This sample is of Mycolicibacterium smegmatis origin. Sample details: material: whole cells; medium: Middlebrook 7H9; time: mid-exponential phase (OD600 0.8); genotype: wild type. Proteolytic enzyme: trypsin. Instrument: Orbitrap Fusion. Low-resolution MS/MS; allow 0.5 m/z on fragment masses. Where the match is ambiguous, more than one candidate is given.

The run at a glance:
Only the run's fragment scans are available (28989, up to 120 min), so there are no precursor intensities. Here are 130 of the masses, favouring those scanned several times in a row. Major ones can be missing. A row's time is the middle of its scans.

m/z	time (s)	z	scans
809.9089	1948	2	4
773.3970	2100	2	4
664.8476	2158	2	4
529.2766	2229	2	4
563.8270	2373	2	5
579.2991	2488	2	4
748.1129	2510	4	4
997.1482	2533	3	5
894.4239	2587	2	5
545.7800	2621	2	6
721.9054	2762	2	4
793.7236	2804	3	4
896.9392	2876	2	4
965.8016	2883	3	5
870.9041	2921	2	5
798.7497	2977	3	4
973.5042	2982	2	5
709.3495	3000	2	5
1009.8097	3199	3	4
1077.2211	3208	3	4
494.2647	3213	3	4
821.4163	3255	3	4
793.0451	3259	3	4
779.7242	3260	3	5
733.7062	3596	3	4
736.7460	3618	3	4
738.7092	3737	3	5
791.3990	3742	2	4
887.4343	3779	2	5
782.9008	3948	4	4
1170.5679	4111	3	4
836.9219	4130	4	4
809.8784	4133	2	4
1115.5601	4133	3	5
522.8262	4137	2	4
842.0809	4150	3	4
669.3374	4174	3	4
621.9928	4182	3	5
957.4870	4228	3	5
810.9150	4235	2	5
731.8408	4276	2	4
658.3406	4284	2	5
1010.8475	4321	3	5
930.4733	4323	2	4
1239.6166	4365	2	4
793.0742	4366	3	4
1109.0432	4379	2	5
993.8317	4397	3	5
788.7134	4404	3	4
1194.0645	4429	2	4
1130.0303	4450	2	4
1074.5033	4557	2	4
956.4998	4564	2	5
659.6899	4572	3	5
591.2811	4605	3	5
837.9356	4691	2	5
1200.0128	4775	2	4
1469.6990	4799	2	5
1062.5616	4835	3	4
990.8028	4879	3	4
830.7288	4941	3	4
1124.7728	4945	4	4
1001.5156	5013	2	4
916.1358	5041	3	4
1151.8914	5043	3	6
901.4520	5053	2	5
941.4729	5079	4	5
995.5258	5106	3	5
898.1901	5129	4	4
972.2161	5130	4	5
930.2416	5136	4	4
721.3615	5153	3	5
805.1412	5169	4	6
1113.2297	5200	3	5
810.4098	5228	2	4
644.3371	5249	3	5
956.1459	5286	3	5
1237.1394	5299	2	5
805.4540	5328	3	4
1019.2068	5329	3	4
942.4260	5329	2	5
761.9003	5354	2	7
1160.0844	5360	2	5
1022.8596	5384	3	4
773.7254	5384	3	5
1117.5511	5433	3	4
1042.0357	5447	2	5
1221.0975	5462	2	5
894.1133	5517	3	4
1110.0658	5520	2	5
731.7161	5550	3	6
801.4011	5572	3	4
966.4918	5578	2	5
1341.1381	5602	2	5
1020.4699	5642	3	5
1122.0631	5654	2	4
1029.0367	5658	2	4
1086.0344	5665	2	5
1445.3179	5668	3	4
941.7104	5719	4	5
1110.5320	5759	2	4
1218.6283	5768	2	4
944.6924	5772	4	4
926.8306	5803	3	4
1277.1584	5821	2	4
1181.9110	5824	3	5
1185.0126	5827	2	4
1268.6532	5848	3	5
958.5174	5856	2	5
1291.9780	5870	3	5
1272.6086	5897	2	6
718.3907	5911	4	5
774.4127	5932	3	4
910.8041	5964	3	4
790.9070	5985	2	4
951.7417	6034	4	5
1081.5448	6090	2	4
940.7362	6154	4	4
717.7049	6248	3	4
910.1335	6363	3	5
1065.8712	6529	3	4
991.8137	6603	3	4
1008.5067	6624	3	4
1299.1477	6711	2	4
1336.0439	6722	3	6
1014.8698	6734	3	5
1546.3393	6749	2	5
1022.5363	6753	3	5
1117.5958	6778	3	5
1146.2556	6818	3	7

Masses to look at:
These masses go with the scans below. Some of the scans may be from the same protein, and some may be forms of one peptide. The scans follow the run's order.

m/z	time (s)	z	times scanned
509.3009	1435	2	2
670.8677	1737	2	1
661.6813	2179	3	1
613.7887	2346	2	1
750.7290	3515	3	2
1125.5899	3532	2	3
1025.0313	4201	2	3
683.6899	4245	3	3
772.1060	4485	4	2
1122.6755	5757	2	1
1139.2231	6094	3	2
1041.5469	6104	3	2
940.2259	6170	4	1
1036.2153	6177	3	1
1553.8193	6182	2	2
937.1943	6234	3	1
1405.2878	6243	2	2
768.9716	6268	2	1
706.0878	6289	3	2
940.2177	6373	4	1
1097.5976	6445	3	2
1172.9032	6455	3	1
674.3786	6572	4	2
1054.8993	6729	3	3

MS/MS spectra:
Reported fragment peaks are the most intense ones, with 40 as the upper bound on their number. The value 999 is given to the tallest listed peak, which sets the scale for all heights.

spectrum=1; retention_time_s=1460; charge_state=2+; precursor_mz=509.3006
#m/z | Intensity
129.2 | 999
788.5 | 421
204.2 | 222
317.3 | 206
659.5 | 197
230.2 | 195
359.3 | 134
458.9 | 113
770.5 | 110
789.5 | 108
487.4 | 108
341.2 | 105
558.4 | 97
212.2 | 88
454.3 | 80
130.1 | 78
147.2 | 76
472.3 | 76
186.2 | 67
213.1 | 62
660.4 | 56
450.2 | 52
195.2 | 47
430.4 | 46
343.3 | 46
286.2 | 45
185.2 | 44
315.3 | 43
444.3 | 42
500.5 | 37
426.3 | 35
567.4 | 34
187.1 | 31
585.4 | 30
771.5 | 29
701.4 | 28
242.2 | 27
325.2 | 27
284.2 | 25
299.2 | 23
Leading candidate: TKETAGLLGK
Chance of being right: 0.99
Close rivals: n/a
Peak labels:
* 129.2 = y(1)-H2O+
* 147.2 = y(1)+
* 186.2 = y(2)-H2O+
* 204.2 = y(2)+
* 212.2 = b(2)-H2O+
* 230.2 = b(2)+
* 299.2 = y(3)-H2O+
* 317.3 = y(3)+
* 341.2 = b(3)-H2O+
* 359.3 = b(3)+
* 430.4 = y(4)+
* 458.9 = y(9)++
* 487.4 = y(5)+
* 500.5 = p-H2O++
* 558.4 = y(6)+
* 659.5 = y(7)+
* 660.4 = y(7)+ isotope
* 701.4 = b(7)+
* 770.5 = y(8)-H2O+
* 788.5 = y(8)+
* 789.5 = y(8)+ isotope

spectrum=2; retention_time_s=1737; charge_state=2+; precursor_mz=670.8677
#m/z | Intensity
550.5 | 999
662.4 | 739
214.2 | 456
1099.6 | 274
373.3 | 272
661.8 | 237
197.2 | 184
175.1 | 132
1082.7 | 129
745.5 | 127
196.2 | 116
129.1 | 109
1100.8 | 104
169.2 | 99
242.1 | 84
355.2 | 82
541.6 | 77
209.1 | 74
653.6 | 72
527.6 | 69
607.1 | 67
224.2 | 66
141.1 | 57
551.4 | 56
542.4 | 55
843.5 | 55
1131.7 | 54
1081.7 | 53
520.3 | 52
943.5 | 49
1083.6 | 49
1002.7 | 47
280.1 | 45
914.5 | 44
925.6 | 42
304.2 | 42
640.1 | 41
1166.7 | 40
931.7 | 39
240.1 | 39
Leading candidate: QIPAADATLRER
Chance of being right: 0.99
Close rivals: n/a
Peak labels:
* 175.1 = y(1)+
* 214.2 = a(2)+
* 224.2 = b(2)-H2O+
* 242.1 = b(2)+
* 304.2 = y(2)+
* 373.3 = y(6)++
* 550.5 = y(10)++
* 607.1 = y(11)++
* 661.8 = p-H2O++
* 745.5 = y(6)+
* 843.5 = y(7)-NH3+
* 914.5 = y(8)-NH3+
* 931.7 = y(8)+
* 1002.7 = y(9)+
* 1081.7 = y(10)-H2O+
* 1082.7 = y(10)-NH3+
* 1083.6 = y(10)-NH3+ isotope
* 1099.6 = y(10)+
* 1100.8 = y(10)+ isotope
* 1166.7 = b(11)+

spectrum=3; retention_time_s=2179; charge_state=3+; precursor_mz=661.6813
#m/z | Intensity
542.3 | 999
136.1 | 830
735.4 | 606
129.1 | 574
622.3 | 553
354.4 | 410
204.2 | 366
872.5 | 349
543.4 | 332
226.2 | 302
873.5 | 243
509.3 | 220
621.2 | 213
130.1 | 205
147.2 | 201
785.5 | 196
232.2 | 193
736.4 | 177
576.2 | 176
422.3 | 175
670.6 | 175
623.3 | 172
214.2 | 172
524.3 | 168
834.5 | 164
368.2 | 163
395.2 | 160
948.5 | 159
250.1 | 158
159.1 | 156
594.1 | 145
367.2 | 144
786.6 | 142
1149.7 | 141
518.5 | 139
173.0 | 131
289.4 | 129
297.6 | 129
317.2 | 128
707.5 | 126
Leading candidate: AEGHNLIVNYSDKPGALGK
Chance of being right: 0.99
Close rivals: n/a
Peak labels:
* 129.1 = y(1)-H2O+
* 136.1 = immonium Y
* 147.2 = y(1)+
* 159.1 = y(3)++
* 204.2 = y(2)+
* 317.2 = y(3)+
* 367.2 = a(4)+
* 368.2 = b(7)++
* 395.2 = b(4)+
* 509.3 = b(5)+
* 518.5 = y(10)++
* 524.3 = y(6)-H2O+
* 542.3 = y(6)+
* 543.4 = y(6)+ isotope
* 576.2 = y(16)+++
* 594.1 = b(17)+++
* 622.3 = b(6)+
* 623.3 = b(6)+ isotope
* 670.6 = y(7)+
* 735.4 = b(7)+
* 736.4 = b(7)+ isotope
* 785.5 = y(8)+
* 834.5 = b(8)+
* 872.5 = y(9)+
* 873.5 = y(9)+ isotope
* 948.5 = b(9)+
* 1149.7 = y(11)+

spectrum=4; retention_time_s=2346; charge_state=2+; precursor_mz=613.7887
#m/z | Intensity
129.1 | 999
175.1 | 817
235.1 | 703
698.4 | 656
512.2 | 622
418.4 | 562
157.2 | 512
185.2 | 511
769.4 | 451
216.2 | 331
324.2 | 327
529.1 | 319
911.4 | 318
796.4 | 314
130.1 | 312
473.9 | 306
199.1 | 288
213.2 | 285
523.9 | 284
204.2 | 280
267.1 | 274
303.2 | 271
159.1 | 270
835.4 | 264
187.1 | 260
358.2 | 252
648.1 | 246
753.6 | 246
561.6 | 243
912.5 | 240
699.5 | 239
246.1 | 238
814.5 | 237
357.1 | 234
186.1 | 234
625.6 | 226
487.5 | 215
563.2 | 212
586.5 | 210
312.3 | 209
Leading candidate: DFEHWSIHR
Chance of being right: 0.99
Close rivals: n/a
Peak labels:
* 157.2 = y(1)-H2O+
* 159.1 = immonium W
* 175.1 = y(1)+
* 235.1 = a(2)+
* 246.1 = b(2)-NH3+
* 312.3 = y(2)+
* 358.2 = b(5)++
* 418.4 = y(6)++
* 512.2 = y(4)+
* 529.1 = b(4)+
* 698.4 = y(5)+
* 699.5 = y(5)+ isotope
* 835.4 = y(6)+

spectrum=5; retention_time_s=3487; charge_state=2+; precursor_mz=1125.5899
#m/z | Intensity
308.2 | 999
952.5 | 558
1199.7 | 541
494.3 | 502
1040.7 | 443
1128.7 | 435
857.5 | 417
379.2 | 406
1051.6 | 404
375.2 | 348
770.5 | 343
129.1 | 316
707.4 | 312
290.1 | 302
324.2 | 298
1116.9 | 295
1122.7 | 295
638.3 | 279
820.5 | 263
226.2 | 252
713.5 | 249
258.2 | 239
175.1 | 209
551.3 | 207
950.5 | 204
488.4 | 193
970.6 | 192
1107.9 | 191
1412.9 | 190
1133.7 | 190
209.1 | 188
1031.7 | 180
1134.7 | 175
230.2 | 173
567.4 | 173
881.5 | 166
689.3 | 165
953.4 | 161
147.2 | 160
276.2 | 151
Leading candidate: AVHADGSSINVAGTLSGPQLVEK
Chance of being right: 0.99
Close rivals: n/a
Peak labels:
* 129.1 = y(1)-H2O+
* 147.2 = y(1)+
* 258.2 = y(2)-H2O+
* 276.2 = y(2)+
* 290.1 = b(3)-H2O+
* 308.2 = b(3)+
* 375.2 = y(3)+
* 379.2 = b(4)+
* 488.4 = y(4)+
* 494.3 = b(5)+
* 551.3 = b(6)+
* 638.3 = b(7)+
* 713.5 = y(6)+
* 770.5 = y(7)+
* 820.5 = b(9)-H2O+
* 857.5 = y(8)+
* 952.5 = b(10)+
* 953.4 = b(10)+ isotope
* 970.6 = y(9)+
* 1031.7 = y(21)-H2O++
* 1040.7 = y(21)++
* 1051.6 = b(11)+
* 1116.9 = p-H2O++
* 1122.7 = b(12)+
* 1128.7 = y(11)+
* 1199.7 = y(12)+
* 1412.9 = y(14)+

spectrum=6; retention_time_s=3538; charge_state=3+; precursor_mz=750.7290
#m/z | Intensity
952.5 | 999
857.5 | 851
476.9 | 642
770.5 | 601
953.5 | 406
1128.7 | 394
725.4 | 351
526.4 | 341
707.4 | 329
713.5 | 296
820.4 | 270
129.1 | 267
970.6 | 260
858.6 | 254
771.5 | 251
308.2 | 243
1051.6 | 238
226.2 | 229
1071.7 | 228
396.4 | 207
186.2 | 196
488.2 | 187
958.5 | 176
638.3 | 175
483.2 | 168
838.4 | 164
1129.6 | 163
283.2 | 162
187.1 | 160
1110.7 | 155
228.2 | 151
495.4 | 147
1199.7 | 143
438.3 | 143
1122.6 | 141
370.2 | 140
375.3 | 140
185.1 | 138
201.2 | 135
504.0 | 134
The same neutral mass as scan 5, in a different charge state. The peaks in common include that scan's y(3)+, y(4)+, y(6)+, y(7)+, y(8)+, y(9)+, y(11)+ and y(12)+.
Leading candidate: AVHADGSSINVAGTLSGPQLVEK
Chance of being right: 0.99
Close rivals: n/a
Peak labels:
* 129.1 = y(1)-H2O+
* 308.2 = b(3)+
* 375.3 = y(3)+
* 476.9 = b(10)++
* 488.2 = y(4)+
* 526.4 = b(11)++
* 638.3 = b(7)+
* 707.4 = b(8)-H2O+ or y(14)++
* 713.5 = y(6)+
* 725.4 = b(8)+
* 770.5 = y(7)+
* 771.5 = y(7)+ isotope
* 820.4 = b(9)-H2O+
* 838.4 = b(9)+
* 857.5 = y(8)+
* 858.6 = y(8)+ isotope
* 952.5 = b(10)+
* 953.5 = b(10)+ isotope
* 970.6 = y(9)+
* 1051.6 = b(11)+
* 1071.7 = y(10)+
* 1110.7 = y(11)-H2O+
* 1122.6 = b(12)+
* 1128.7 = y(11)+
* 1129.6 = y(11)+ isotope
* 1199.7 = y(12)+

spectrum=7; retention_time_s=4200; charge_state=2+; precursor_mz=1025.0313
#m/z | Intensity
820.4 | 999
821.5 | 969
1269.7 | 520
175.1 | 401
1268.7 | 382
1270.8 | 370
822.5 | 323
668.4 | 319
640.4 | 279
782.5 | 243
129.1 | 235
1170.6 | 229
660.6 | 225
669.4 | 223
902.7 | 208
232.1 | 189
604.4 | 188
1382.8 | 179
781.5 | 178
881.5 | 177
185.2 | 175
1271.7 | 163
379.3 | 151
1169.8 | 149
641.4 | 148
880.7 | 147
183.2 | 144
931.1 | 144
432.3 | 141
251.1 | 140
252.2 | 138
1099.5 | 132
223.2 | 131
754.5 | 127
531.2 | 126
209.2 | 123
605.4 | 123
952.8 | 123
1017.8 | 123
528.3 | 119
Leading candidate: LAAFGAHIVAYDPYVSQAR
Chance of being right: 0.90
Close rivals: n/a
Peak labels:
* 175.1 = y(1)+
* 185.2 = b(2)+
* 432.3 = a(5)+
* 531.2 = b(6)+
* 640.4 = a(7)+
* 668.4 = b(7)+
* 781.5 = b(8)+
* 820.4 = y(7)+
* 880.7 = b(9)+
* 902.7 = b(17)++
* 1169.8 = y(10)+
* 1268.7 = y(11)+

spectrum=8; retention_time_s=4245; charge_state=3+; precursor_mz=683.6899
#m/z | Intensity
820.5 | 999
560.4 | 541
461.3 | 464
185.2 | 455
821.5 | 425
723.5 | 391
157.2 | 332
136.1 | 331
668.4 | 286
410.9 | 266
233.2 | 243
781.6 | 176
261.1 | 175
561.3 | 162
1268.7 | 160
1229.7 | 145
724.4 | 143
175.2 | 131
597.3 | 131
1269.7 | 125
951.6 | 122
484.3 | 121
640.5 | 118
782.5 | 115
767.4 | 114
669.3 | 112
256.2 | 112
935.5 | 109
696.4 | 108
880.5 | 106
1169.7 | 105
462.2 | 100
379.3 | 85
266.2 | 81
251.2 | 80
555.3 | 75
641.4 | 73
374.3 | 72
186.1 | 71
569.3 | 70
Same neutral mass as scan 7, at another charge. Shared peaks include that scan's b(2)+, b(7)+, b(8)+, b(9)+, y(1)+, y(7)+, y(10)+ and y(11)+.
Leading candidate: LAAFGAHIVAYDPYVSQAR
Chance of being right: 0.99
Close rivals: n/a
Peak labels:
* 136.1 = immonium Y
* 157.2 = a(2)+ or y(1)-H2O+
* 175.2 = y(1)+
* 185.2 = b(2)+
* 256.2 = b(3)+
* 266.2 = b(6)++
* 374.3 = y(3)+
* 410.9 = y(7)++
* 461.3 = y(4)+
* 462.2 = y(4)+ isotope
* 560.4 = y(5)+
* 561.3 = y(5)+ isotope
* 668.4 = b(7)+
* 669.3 = b(7)+ isotope
* 723.5 = y(6)+
* 724.4 = y(6)+ isotope
* 781.6 = b(8)+
* 782.5 = b(8)+ isotope
* 820.5 = y(7)+
* 821.5 = y(7)+ isotope
* 880.5 = b(9)+
* 935.5 = y(8)+
* 951.6 = b(10)+
* 1169.7 = y(10)+
* 1229.7 = b(12)+
* 1268.7 = y(11)+
* 1269.7 = y(11)+ isotope

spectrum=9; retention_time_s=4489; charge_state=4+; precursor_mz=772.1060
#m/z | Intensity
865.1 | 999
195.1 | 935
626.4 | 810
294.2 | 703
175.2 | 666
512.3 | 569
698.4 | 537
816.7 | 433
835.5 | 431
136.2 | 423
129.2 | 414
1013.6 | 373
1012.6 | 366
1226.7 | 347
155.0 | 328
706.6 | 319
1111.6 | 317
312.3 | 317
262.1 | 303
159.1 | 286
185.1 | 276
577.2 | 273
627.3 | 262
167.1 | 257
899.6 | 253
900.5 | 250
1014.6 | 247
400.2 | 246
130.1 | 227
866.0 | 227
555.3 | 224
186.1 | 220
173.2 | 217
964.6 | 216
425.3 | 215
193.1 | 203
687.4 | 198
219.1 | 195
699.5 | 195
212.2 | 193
Relative to scan 4, this peptide measures about 1858.83 Da heavier. Shared peaks include that scan's y(1)+, y(2)+, y(4)+, y(5)+ and y(6)+.
Leading candidate: HVFNALGDC[+57.0215]LDDPGYGKDFEHWSIHR
Chance of being right: 0.99
Close rivals: n/a
Peak labels:
* 136.2 = immonium Y
* 159.1 = immonium W
* 175.2 = y(1)+
* 193.1 = b(3)++
* 219.1 = b(2)-H2O+
* 294.2 = y(2)-H2O+
* 312.3 = y(2)+
* 425.3 = y(3)+
* 512.3 = y(4)+
* 555.3 = b(10)-H2O++
* 577.2 = y(14)+++
* 698.4 = y(5)+
* 699.5 = y(5)+ isotope
* 706.6 = y(11)++
* 816.7 = y(13)++
* 835.5 = y(6)+
* 865.1 = y(14)++
* 964.6 = y(7)+
* 1111.6 = y(8)+
* 1226.7 = y(9)+

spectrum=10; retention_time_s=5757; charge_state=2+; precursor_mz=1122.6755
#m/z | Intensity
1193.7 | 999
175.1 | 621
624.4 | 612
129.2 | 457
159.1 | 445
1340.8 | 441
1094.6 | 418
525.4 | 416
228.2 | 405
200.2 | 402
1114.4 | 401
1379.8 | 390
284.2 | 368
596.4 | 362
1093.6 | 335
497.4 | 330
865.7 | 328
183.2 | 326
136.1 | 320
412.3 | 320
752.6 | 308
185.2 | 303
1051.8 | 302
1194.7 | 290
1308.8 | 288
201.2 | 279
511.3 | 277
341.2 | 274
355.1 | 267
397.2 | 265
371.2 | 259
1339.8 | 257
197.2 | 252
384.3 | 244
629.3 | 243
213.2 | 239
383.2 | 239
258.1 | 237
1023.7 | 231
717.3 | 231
Leading candidate: KLGLLVGALADAPPVSLQVQVR
Chance of being right: 0.90
Close rivals: n/a
Peak labels:
* 175.1 = y(1)+
* 384.3 = a(4)+ or y(3)-H2O+
* 412.3 = b(4)+
* 497.4 = a(5)+
* 525.4 = b(5)+
* 624.4 = b(6)+
* 629.3 = y(5)+
* 752.6 = b(8)+
* 865.7 = b(9)+
* 1023.7 = a(11)+
* 1051.8 = b(11)+
* 1193.7 = y(11)+
* 1194.7 = y(11)+ isotope
* 1308.8 = y(12)+
* 1379.8 = y(13)+

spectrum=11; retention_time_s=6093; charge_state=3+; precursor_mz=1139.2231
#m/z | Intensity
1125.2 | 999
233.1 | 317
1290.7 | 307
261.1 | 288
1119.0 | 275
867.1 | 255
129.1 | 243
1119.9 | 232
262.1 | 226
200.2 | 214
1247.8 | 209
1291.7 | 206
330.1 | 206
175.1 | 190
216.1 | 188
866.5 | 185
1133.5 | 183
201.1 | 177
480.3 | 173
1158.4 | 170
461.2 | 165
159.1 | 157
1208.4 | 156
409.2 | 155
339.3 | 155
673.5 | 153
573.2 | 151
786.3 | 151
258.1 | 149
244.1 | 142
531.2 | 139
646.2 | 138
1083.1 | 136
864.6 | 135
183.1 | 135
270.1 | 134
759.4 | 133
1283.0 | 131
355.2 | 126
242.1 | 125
Leading candidate: FLSQNMMAAEQFTGQPGSTVPLKETIEAFDK
Chance of being right: 0.90
Close rivals: n/a
Peak labels:
* 129.1 = y(1)-H2O+
* 233.1 = a(2)+
* 244.1 = y(2)-H2O+
* 261.1 = b(2)+
* 330.1 = b(3)-H2O+
* 409.2 = y(3)+
* 480.3 = y(4)+
* 573.2 = b(5)-NH3+
* 673.5 = y(19)+++
* 866.5 = y(16)++
* 1083.1 = y(20)++
* 1133.5 = p-H2O+++
* 1283.0 = y(24)++
* 1290.7 = y(11)+
* 1291.7 = y(11)+ isotope

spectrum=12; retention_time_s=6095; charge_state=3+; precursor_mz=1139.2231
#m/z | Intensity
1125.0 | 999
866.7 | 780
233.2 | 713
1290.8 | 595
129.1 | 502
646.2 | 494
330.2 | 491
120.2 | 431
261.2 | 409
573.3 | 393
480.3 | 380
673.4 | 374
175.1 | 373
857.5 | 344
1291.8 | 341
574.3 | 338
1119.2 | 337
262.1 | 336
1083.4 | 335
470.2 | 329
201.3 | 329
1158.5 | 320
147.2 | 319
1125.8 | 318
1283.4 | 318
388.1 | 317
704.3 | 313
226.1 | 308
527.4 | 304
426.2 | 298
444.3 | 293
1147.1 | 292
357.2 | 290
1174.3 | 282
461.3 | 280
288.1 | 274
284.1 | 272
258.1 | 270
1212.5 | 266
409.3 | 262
Same precursor as scan 11 and at about the same time. Recurring here: that scan's b(2)+, y(3)+, y(4)+, y(11)+, y(16)++, y(19)+++ and y(20)++.
Leading candidate: FLSQNMMAAEQFTGQPGSTVPLKETIEAFDK
Chance of being right: 0.90
Close rivals: n/a
Peak labels:
* 120.2 = immonium F
* 129.1 = y(1)-H2O+
* 147.2 = y(1)+
* 233.2 = a(2)+
* 261.2 = b(2)+
* 330.2 = b(3)-H2O+
* 409.3 = y(3)+
* 480.3 = y(4)+
* 573.3 = b(5)-NH3+
* 673.4 = y(19)+++
* 866.7 = y(16)++
* 1083.4 = y(20)++
* 1147.1 = y(21)++
* 1290.8 = y(11)+
* 1291.8 = y(11)+ isotope

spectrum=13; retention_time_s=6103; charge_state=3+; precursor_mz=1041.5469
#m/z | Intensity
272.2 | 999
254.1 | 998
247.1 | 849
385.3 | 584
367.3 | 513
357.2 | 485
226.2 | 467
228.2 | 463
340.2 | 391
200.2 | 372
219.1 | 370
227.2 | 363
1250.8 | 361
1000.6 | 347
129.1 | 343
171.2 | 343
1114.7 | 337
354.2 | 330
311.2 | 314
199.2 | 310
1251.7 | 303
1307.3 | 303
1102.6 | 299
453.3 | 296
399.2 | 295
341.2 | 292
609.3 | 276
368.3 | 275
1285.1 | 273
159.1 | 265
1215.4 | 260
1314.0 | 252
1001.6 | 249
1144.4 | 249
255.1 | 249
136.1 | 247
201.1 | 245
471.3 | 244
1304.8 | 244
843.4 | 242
Leading candidate: IGTLLGGANVNILAAQLSQDASGDHATVM[+15.9949]LR
Chance of being right: 0.90
Close rivals: n/a
Peak labels:
* 171.2 = b(2)+
* 272.2 = b(3)+
* 367.3 = b(4)-H2O+
* 385.3 = b(4)+
* 399.2 = b(9)++
* 843.4 = y(7)+
* 1000.6 = y(19)++
* 1102.6 = y(10)+

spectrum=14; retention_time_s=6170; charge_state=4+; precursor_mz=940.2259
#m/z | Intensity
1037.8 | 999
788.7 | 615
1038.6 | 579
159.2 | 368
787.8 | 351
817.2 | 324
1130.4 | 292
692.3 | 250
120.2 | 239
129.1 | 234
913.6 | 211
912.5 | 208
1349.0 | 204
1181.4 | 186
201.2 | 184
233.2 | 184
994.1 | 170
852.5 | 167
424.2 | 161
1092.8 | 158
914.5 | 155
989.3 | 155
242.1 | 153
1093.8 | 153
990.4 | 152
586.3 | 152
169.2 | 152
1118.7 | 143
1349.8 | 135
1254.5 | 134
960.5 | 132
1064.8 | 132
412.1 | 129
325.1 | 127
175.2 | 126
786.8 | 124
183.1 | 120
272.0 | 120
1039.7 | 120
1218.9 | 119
Compared with scan 11, the neutral mass is about 342.23 Da heavier. Shifted by that mass, divided by the ion's charge: that scan's y(16)++ to 1037.8 (y(19)++ here), y(19)+++ to 787.8 (y(22)+++ here), y(20)++ to 1254.5 (y(23)++ here).
Leading candidate: FLSQNMMAAEQFTGQPGSTVPLKETIEAFDKLTK
Chance of being right: 0.90
Close rivals: n/a
Peak labels:
* 120.2 = immonium F
* 129.1 = y(1)-H2O+
* 233.2 = a(2)+
* 412.1 = y(7)++
* 586.3 = y(5)-H2O+
* 692.3 = y(19)+++
* 787.8 = y(22)+++
* 817.2 = y(14)++
* 852.5 = b(7)+
* 960.5 = y(17)++
* 989.3 = y(18)++
* 1037.8 = y(19)++
* 1064.8 = y(9)+
* 1092.8 = y(20)-H2O++
* 1130.4 = y(21)++
* 1254.5 = y(23)++

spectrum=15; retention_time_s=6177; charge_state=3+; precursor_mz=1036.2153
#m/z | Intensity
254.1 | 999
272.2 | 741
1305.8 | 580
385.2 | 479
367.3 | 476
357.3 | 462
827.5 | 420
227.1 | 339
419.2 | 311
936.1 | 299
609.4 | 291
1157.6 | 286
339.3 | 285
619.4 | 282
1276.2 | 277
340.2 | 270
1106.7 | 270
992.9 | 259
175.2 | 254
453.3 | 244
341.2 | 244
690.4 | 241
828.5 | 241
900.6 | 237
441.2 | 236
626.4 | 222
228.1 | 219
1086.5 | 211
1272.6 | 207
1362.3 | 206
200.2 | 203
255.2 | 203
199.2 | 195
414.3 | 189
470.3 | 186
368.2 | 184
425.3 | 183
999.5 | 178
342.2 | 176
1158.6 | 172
Compared with scan 13, this peptide measures about 15.99 Da lighter. The peaks in common include that scan's b(3)+ and b(4)+. Shifted by that mass: scan 13's y(7)+ to 827.5, y(10)+ to 1086.5.
Leading candidate: IGTLLGGANVNILAAQLSQDASGDHATVMLR
Chance of being right: 0.99
Close rivals: n/a
Peak labels:
* 175.2 = y(1)+
* 254.1 = b(3)-H2O+
* 272.2 = b(3)+
* 357.3 = a(4)+
* 367.3 = b(4)-H2O+
* 385.2 = b(4)+
* 414.3 = y(7)++
* 419.2 = y(3)+
* 619.4 = y(5)+
* 690.4 = y(6)+
* 827.5 = y(7)+
* 828.5 = y(7)+ isotope
* 900.6 = y(17)++
* 936.1 = y(18)++
* 999.5 = y(9)+
* 1086.5 = y(10)+
* 1157.6 = y(11)+
* 1158.6 = y(11)+ isotope
* 1272.6 = y(12)+

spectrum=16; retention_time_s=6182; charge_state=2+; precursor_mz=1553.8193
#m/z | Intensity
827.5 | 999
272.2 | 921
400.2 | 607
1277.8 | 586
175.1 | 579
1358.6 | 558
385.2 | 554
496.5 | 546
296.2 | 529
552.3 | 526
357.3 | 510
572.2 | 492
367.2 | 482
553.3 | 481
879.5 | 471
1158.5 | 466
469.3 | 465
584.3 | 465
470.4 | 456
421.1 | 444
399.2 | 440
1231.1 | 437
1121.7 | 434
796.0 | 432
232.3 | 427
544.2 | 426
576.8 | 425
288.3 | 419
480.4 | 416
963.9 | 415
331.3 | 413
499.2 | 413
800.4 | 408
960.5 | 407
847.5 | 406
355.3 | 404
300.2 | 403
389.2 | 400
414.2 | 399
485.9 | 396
Same neutral mass as scan 15, in a different charge state and at about the same time. Recurring here: that scan's b(3)+, b(4)+, y(1)+ and y(7)+.
Leading candidate: IGTLLGGANVNILAAQLSQDASGDHATVMLR
Chance of being right: 0.60
Close rivals: n/a
Peak labels:
* 175.1 = y(1)+
* 272.2 = b(3)+
* 288.3 = y(2)+
* 367.2 = b(4)-H2O+
* 385.2 = b(4)+
* 480.4 = b(5)-H2O+
* 827.5 = y(7)+
* 879.5 = b(10)-NH3+

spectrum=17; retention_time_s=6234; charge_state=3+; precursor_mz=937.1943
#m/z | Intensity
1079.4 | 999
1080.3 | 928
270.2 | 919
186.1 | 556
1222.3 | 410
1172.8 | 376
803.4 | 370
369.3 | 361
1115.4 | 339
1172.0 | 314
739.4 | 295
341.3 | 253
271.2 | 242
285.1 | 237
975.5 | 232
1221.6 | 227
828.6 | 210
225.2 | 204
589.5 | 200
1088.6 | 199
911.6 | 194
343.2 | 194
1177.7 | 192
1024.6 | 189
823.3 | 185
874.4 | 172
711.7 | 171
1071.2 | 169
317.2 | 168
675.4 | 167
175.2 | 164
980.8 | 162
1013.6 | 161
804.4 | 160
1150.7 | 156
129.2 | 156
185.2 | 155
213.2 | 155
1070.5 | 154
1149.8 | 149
Leading candidate: GVLVVNAPTSNIHSAAEHAIALLLATAR
Chance of being right: 0.90
Close rivals: n/a
Peak labels:
* 129.2 = a(2)+
* 175.2 = y(1)+
* 185.2 = b(4)++
* 270.2 = b(3)+
* 341.3 = a(4)+
* 369.3 = b(4)+
* 675.4 = y(13)++
* 739.4 = y(7)-H2O+
* 823.3 = y(16)++
* 828.6 = y(8)+
* 1024.6 = a(11)+
* 1079.4 = y(21)++
* 1149.8 = y(11)+
* 1172.0 = y(23)++
* 1221.6 = y(24)++

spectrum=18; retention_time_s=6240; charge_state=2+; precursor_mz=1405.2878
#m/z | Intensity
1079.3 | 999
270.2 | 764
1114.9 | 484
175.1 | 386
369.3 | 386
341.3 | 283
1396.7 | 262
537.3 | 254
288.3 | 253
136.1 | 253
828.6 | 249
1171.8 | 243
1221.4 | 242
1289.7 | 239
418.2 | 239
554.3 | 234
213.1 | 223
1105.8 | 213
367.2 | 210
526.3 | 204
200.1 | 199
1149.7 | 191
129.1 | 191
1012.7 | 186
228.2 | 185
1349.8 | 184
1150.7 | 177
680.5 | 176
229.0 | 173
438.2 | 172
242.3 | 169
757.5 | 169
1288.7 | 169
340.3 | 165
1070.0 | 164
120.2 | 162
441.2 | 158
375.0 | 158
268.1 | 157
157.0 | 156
Same neutral mass as scan 17, in a different charge state and at about the same time. Shared peaks include scan 17's b(3)+, b(4)+, y(1)+, y(8)+, y(11)+, y(21)++, y(23)++ and y(24)++.
Leading candidate: GVLVVNAPTSNIHSAAEHAIALLLATAR
Chance of being right: 0.90
Close rivals: n/a
Peak labels:
* 129.1 = a(2)+
* 157.0 = b(2)+
* 175.1 = y(1)+
* 228.2 = y(2)-H2O+
* 242.3 = a(3)+
* 270.2 = b(3)+
* 341.3 = a(4)+
* 369.3 = b(4)+
* 418.2 = y(4)+
* 554.3 = a(6)+
* 757.5 = y(7)+
* 828.6 = y(8)+
* 1012.7 = y(10)+
* 1079.3 = y(21)++
* 1105.8 = y(22)-H2O++
* 1114.9 = y(22)++
* 1149.7 = y(11)+
* 1171.8 = y(23)++
* 1221.4 = y(24)++
* 1349.8 = y(13)+

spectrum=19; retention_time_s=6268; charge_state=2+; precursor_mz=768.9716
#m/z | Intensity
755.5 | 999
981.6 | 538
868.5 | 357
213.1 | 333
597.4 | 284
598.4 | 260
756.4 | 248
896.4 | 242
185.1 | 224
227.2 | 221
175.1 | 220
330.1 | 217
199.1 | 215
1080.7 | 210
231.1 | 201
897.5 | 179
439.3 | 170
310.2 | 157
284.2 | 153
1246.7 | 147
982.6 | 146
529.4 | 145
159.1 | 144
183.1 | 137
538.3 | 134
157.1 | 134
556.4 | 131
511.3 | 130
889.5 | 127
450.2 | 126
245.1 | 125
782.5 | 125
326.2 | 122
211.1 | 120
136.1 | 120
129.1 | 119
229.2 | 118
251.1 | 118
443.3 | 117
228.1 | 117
Leading candidate: LLTEVLIPELVAAR
Chance of being right: 0.99
Close rivals: n/a
Peak labels:
* 157.1 = y(1)-H2O+
* 175.1 = y(1)+
* 199.1 = a(2)+
* 227.2 = b(2)+
* 310.2 = b(3)-H2O+
* 439.3 = b(4)-H2O+
* 511.3 = y(5)-H2O+
* 529.4 = y(5)+
* 538.3 = b(5)-H2O+
* 556.4 = b(5)+
* 755.5 = y(7)+
* 756.4 = y(7)+ isotope
* 782.5 = b(7)+
* 868.5 = y(8)+
* 981.6 = y(9)+
* 982.6 = y(9)+ isotope
* 1080.7 = y(10)+

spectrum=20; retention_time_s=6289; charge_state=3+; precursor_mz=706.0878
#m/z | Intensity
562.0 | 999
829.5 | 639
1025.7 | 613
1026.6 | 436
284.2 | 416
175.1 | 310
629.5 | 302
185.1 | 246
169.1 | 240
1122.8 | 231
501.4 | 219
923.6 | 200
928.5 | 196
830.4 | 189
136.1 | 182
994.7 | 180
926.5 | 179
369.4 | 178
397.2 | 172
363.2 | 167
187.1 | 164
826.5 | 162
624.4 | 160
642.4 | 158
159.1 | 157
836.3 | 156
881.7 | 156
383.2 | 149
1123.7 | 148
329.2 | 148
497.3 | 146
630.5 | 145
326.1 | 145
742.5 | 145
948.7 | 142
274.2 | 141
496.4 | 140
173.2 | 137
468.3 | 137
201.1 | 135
Against scan 10, the neutral mass is about 128.09 Da lighter. Shared peaks include scan 10's y(1)+ and y(5)+. Shifted by that mass: scan 10's b(4)+ to 284.2 (b(3)+ here), b(5)+ to 397.2 (b(4)+ here), b(6)+ to 496.4 (b(5)+ here), b(8)+ to 624.4 (b(7)+ here), b(11)+ to 923.6 (b(10)+ here).
Leading candidate: LGLLVGALADAPPVSLQVQVR
Chance of being right: 0.99
Close rivals: n/a
Peak labels:
* 175.1 = y(1)+
* 274.2 = y(2)+
* 284.2 = b(3)+
* 369.4 = b(8)++ or a(4)+
* 397.2 = b(4)+
* 468.3 = a(5)+
* 496.4 = b(5)+
* 501.4 = y(4)+
* 562.0 = y(10)++
* 624.4 = b(7)+
* 629.5 = y(5)+
* 630.5 = y(5)+ isotope
* 742.5 = y(6)+
* 829.5 = y(7)+
* 830.4 = y(7)+ isotope
* 923.6 = b(10)+
* 928.5 = y(8)+
* 994.7 = b(11)+
* 1025.7 = y(9)+
* 1026.6 = y(9)+ isotope
* 1122.8 = y(10)+
* 1123.7 = y(10)+ isotope

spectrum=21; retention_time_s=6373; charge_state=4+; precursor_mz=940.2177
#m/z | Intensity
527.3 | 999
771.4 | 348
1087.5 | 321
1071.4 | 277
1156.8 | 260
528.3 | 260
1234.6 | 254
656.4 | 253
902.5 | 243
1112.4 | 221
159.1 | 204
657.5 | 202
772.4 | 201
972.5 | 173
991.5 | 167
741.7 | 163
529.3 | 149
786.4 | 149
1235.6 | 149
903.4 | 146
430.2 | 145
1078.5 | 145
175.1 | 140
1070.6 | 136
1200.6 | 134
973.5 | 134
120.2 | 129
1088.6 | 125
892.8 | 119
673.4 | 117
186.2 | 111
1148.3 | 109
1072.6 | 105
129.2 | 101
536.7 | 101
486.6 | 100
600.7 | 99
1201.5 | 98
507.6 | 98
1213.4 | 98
Leading candidate: TREGNDLWVELADANVLKDTALVFGQMDEPPGTR
Chance of being right: 0.99
Close rivals: n/a
Peak labels:
* 120.2 = immonium F
* 159.1 = immonium W
* 175.1 = y(1)+
* 430.2 = y(4)+
* 527.3 = y(5)+
* 528.3 = y(5)+ isotope
* 656.4 = y(6)+
* 673.4 = b(6)+
* 771.4 = y(7)+
* 772.4 = y(7)+ isotope
* 786.4 = b(7)+
* 892.8 = b(16)++
* 902.5 = y(8)+
* 903.4 = y(8)+ isotope
* 972.5 = b(8)+
* 973.5 = b(8)+ isotope
* 1070.6 = b(19)++
* 1071.4 = b(9)+
* 1072.6 = b(9)+ isotope
* 1087.5 = y(10)+
* 1088.6 = y(10)+ isotope
* 1156.8 = b(21)++
* 1200.6 = b(10)+
* 1201.5 = b(10)+ isotope
* 1213.4 = b(22)++
* 1234.6 = y(11)+
* 1235.6 = y(11)+ isotope

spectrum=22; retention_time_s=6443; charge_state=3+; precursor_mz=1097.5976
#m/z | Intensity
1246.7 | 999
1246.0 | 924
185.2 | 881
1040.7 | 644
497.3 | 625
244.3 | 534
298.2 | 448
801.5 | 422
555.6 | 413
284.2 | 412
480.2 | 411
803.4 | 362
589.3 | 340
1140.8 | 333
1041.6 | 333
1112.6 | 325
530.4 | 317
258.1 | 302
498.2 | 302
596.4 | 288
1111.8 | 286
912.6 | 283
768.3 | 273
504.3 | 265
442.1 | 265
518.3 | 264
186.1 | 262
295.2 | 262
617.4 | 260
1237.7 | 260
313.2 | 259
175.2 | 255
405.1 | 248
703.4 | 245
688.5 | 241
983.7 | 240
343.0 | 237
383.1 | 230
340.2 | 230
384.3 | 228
Leading candidate: LALAGEFVPDAVNVGGGVVGEEVAPWLELVRK
Chance of being right: 0.60
Close rivals: n/a
Peak labels:
* 185.2 = b(2)+
* 298.2 = b(3)+
* 497.3 = y(4)-H2O+
* 555.6 = b(6)+
* 703.4 = y(20)+++
* 801.5 = b(8)+
* 1040.7 = y(8)+
* 1041.6 = y(8)+ isotope
* 1111.8 = y(9)+
* 1246.0 = y(24)++

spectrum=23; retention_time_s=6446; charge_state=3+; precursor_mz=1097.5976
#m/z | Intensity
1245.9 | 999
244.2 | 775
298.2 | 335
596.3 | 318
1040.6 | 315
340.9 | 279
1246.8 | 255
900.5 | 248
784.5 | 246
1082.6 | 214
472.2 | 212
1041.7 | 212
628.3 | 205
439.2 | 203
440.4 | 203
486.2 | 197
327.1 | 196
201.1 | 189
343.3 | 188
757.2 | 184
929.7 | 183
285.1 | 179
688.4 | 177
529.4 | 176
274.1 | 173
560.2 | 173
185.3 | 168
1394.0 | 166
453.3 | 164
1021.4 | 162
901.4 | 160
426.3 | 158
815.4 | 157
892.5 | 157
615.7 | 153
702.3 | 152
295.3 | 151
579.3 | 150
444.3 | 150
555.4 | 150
Leading candidate: LALAGEFVPDAVNVGGGVVGEEVAPWLELVRK
Chance of being right: 0.90
Close rivals: n/a
Peak labels:
* 185.3 = b(2)+ or b(4)++
* 285.1 = y(2)-H2O+
* 298.2 = b(3)+
* 426.3 = b(5)+
* 472.2 = y(7)++
* 555.4 = b(6)+
* 702.3 = b(7)+
* 784.5 = b(17)++
* 1040.6 = y(8)+
* 1041.7 = y(8)+ isotope
* 1245.9 = y(24)++

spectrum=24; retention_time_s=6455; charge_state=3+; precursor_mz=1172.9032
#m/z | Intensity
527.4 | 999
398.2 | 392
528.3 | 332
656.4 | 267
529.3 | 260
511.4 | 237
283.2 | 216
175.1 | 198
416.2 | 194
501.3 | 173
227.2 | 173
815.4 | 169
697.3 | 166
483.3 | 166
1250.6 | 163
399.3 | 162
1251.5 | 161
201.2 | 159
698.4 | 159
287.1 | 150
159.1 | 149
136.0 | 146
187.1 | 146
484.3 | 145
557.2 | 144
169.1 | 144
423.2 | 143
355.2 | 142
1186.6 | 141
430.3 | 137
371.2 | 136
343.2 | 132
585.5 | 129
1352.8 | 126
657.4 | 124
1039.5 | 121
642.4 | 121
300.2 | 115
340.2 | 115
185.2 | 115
Relative to scan 21, the neutral mass is about 241.15 Da lighter. Recurring here: scan 21's y(1)+, y(4)+, y(5)+ and y(6)+.
Leading candidate: EGNDLWVELADANVLKDTALVFGQM[+15.9949]DEPPGTR
Chance of being right: 0.90
Close rivals: n/a
Peak labels:
* 159.1 = immonium W
* 169.1 = b(2)-H2O+
* 175.1 = y(1)+
* 187.1 = b(2)+
* 283.2 = b(3)-H2O+
* 398.2 = b(4)-H2O+
* 416.2 = b(4)+
* 430.3 = y(4)+
* 501.3 = a(5)+
* 511.4 = b(5)-H2O+
* 527.4 = y(5)+
* 528.3 = y(5)+ isotope
* 656.4 = y(6)+
* 657.4 = y(6)+ isotope
* 697.3 = b(6)-H2O+
* 1039.5 = b(9)-NH3+
* 1186.6 = y(22)-H2O++
* 1250.6 = y(11)+
* 1251.5 = y(11)+ isotope

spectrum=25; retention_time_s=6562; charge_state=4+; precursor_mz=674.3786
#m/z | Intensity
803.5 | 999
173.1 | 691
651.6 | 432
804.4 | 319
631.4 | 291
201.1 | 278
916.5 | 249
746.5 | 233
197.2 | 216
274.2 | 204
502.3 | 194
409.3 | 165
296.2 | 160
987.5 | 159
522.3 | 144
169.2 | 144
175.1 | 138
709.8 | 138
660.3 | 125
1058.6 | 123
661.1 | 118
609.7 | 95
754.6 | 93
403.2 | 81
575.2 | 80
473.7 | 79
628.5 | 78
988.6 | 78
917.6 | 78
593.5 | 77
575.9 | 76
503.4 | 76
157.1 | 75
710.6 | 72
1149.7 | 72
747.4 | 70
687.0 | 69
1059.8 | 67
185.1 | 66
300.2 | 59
Leading candidate: SLPVVLIADKLAESTVAALGDEVEVR
Chance of being right: 0.99
Close rivals: n/a
Peak labels:
* 157.1 = y(1)-H2O+
* 173.1 = a(2)+
* 175.1 = y(1)+
* 201.1 = b(2)+
* 274.2 = y(2)+
* 403.2 = y(3)+
* 502.3 = y(4)+
* 503.4 = y(4)+ isotope
* 575.9 = b(11)++
* 631.4 = y(5)+
* 746.5 = y(6)+
* 747.4 = y(6)+ isotope
* 803.5 = y(7)+
* 804.4 = y(7)+ isotope
* 916.5 = y(8)+
* 917.6 = y(8)+ isotope
* 987.5 = y(9)+
* 988.6 = y(9)+ isotope
* 1058.6 = y(10)+
* 1059.8 = y(10)+ isotope

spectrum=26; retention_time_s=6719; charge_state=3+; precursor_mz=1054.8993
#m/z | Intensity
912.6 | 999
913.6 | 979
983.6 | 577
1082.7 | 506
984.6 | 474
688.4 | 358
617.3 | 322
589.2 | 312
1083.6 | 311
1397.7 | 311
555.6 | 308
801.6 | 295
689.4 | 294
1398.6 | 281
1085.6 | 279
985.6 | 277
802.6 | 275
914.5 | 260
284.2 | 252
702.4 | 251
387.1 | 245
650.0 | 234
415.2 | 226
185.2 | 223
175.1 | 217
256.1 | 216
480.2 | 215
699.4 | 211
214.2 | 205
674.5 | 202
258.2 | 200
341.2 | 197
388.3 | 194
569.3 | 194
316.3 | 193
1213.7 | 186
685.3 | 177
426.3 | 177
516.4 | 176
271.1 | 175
Relative to scan 23, the neutral mass is about 128.09 Da lighter. The peaks in common include that scan's b(5)+ and b(7)+. Shifted by that mass: that scan's y(8)+ to 912.6 (y(7)+ here).
Leading candidate: LALAGEFVPDAVNVGGGVVGEEVAPWLELVR
Chance of being right: 0.90
Close rivals: n/a
Peak labels:
* 175.1 = y(1)+
* 185.2 = b(2)+
* 341.2 = a(4)+
* 426.3 = b(5)+
* 516.4 = y(4)+
* 674.5 = a(7)+
* 702.4 = b(7)+
* 801.6 = b(8)+
* 912.6 = y(7)+
* 983.6 = y(8)+
* 1082.7 = y(9)+
* 1083.6 = y(9)+ isotope
* 1397.7 = y(12)+
* 1398.6 = y(12)+ isotope

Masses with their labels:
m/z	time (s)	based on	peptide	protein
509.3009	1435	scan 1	TKETAGLLGK	serA
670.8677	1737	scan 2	QIPAADATLRER	serA
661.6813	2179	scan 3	AEGHNLIVNYSDKPGALGK	serA
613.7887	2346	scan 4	DFEHWSIHR	atpD
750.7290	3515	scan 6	AVHADGSSINVAGTLSGPQLVEK	serA
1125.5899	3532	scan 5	AVHADGSSINVAGTLSGPQLVEK	serA
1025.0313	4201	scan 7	LAAFGAHIVAYDPYVSQAR	serA
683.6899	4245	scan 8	LAAFGAHIVAYDPYVSQAR	serA
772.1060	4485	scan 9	HVFNALGDC[+57.0215]LDDPGYGKDFEHWSIHR	atpD
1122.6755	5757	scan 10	KLGLLVGALADAPPVSLQVQVR	serA
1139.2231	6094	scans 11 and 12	FLSQNMMAAEQFTGQPGSTVPLKETIEAFDK	atpD
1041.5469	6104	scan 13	IGTLLGGANVNILAAQLSQDASGDHATVM[+15.9949]LR	serA
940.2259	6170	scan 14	FLSQNMMAAEQFTGQPGSTVPLKETIEAFDKLTK	atpD
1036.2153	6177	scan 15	IGTLLGGANVNILAAQLSQDASGDHATVMLR	serA
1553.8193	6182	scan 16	IGTLLGGANVNILAAQLSQDASGDHATVMLR (uncertain)	serA, if the peptide is right
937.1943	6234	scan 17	GVLVVNAPTSNIHSAAEHAIALLLATAR	serA
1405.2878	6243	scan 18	GVLVVNAPTSNIHSAAEHAIALLLATAR	serA
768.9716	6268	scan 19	LLTEVLIPELVAAR	Glutamine--fructose-6-phosphate aminotransferase [isomerizing] (I7GF67)
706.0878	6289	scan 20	LGLLVGALADAPPVSLQVQVR	serA
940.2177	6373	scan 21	TREGNDLWVELADANVLKDTALVFGQMDEPPGTR	atpD
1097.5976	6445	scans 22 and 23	LALAGEFVPDAVNVGGGVVGEEVAPWLELVRK	serA
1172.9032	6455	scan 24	EGNDLWVELADANVLKDTALVFGQM[+15.9949]DEPPGTR	atpD
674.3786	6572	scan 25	SLPVVLIADKLAESTVAALGDEVEVR	serA
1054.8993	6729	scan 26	LALAGEFVPDAVNVGGGVVGEEVAPWLELVR	serA

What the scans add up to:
- Scans 1, 2, 3, 5, 6, 7, 8, 10, 13, 15, 17, 18, 20, 23, 25 and 26: 12 peptides of D-3-phosphoglycerate dehydrogenase (serA, I7FJ29). These scans cover residues 2-27, 88-127, 160-178, 206-215, 301-353, 416-438 and 451-500 of its 528 residues. Scans 16 and 22 may belong here too.
- Scans 4, 9, 11, 12, 14, 21 and 24: 6 peptides of ATP synthase subunit beta (atpD, A0R200). These scans cover residues 97-122, 194-227 and 411-444 of its 475 residues.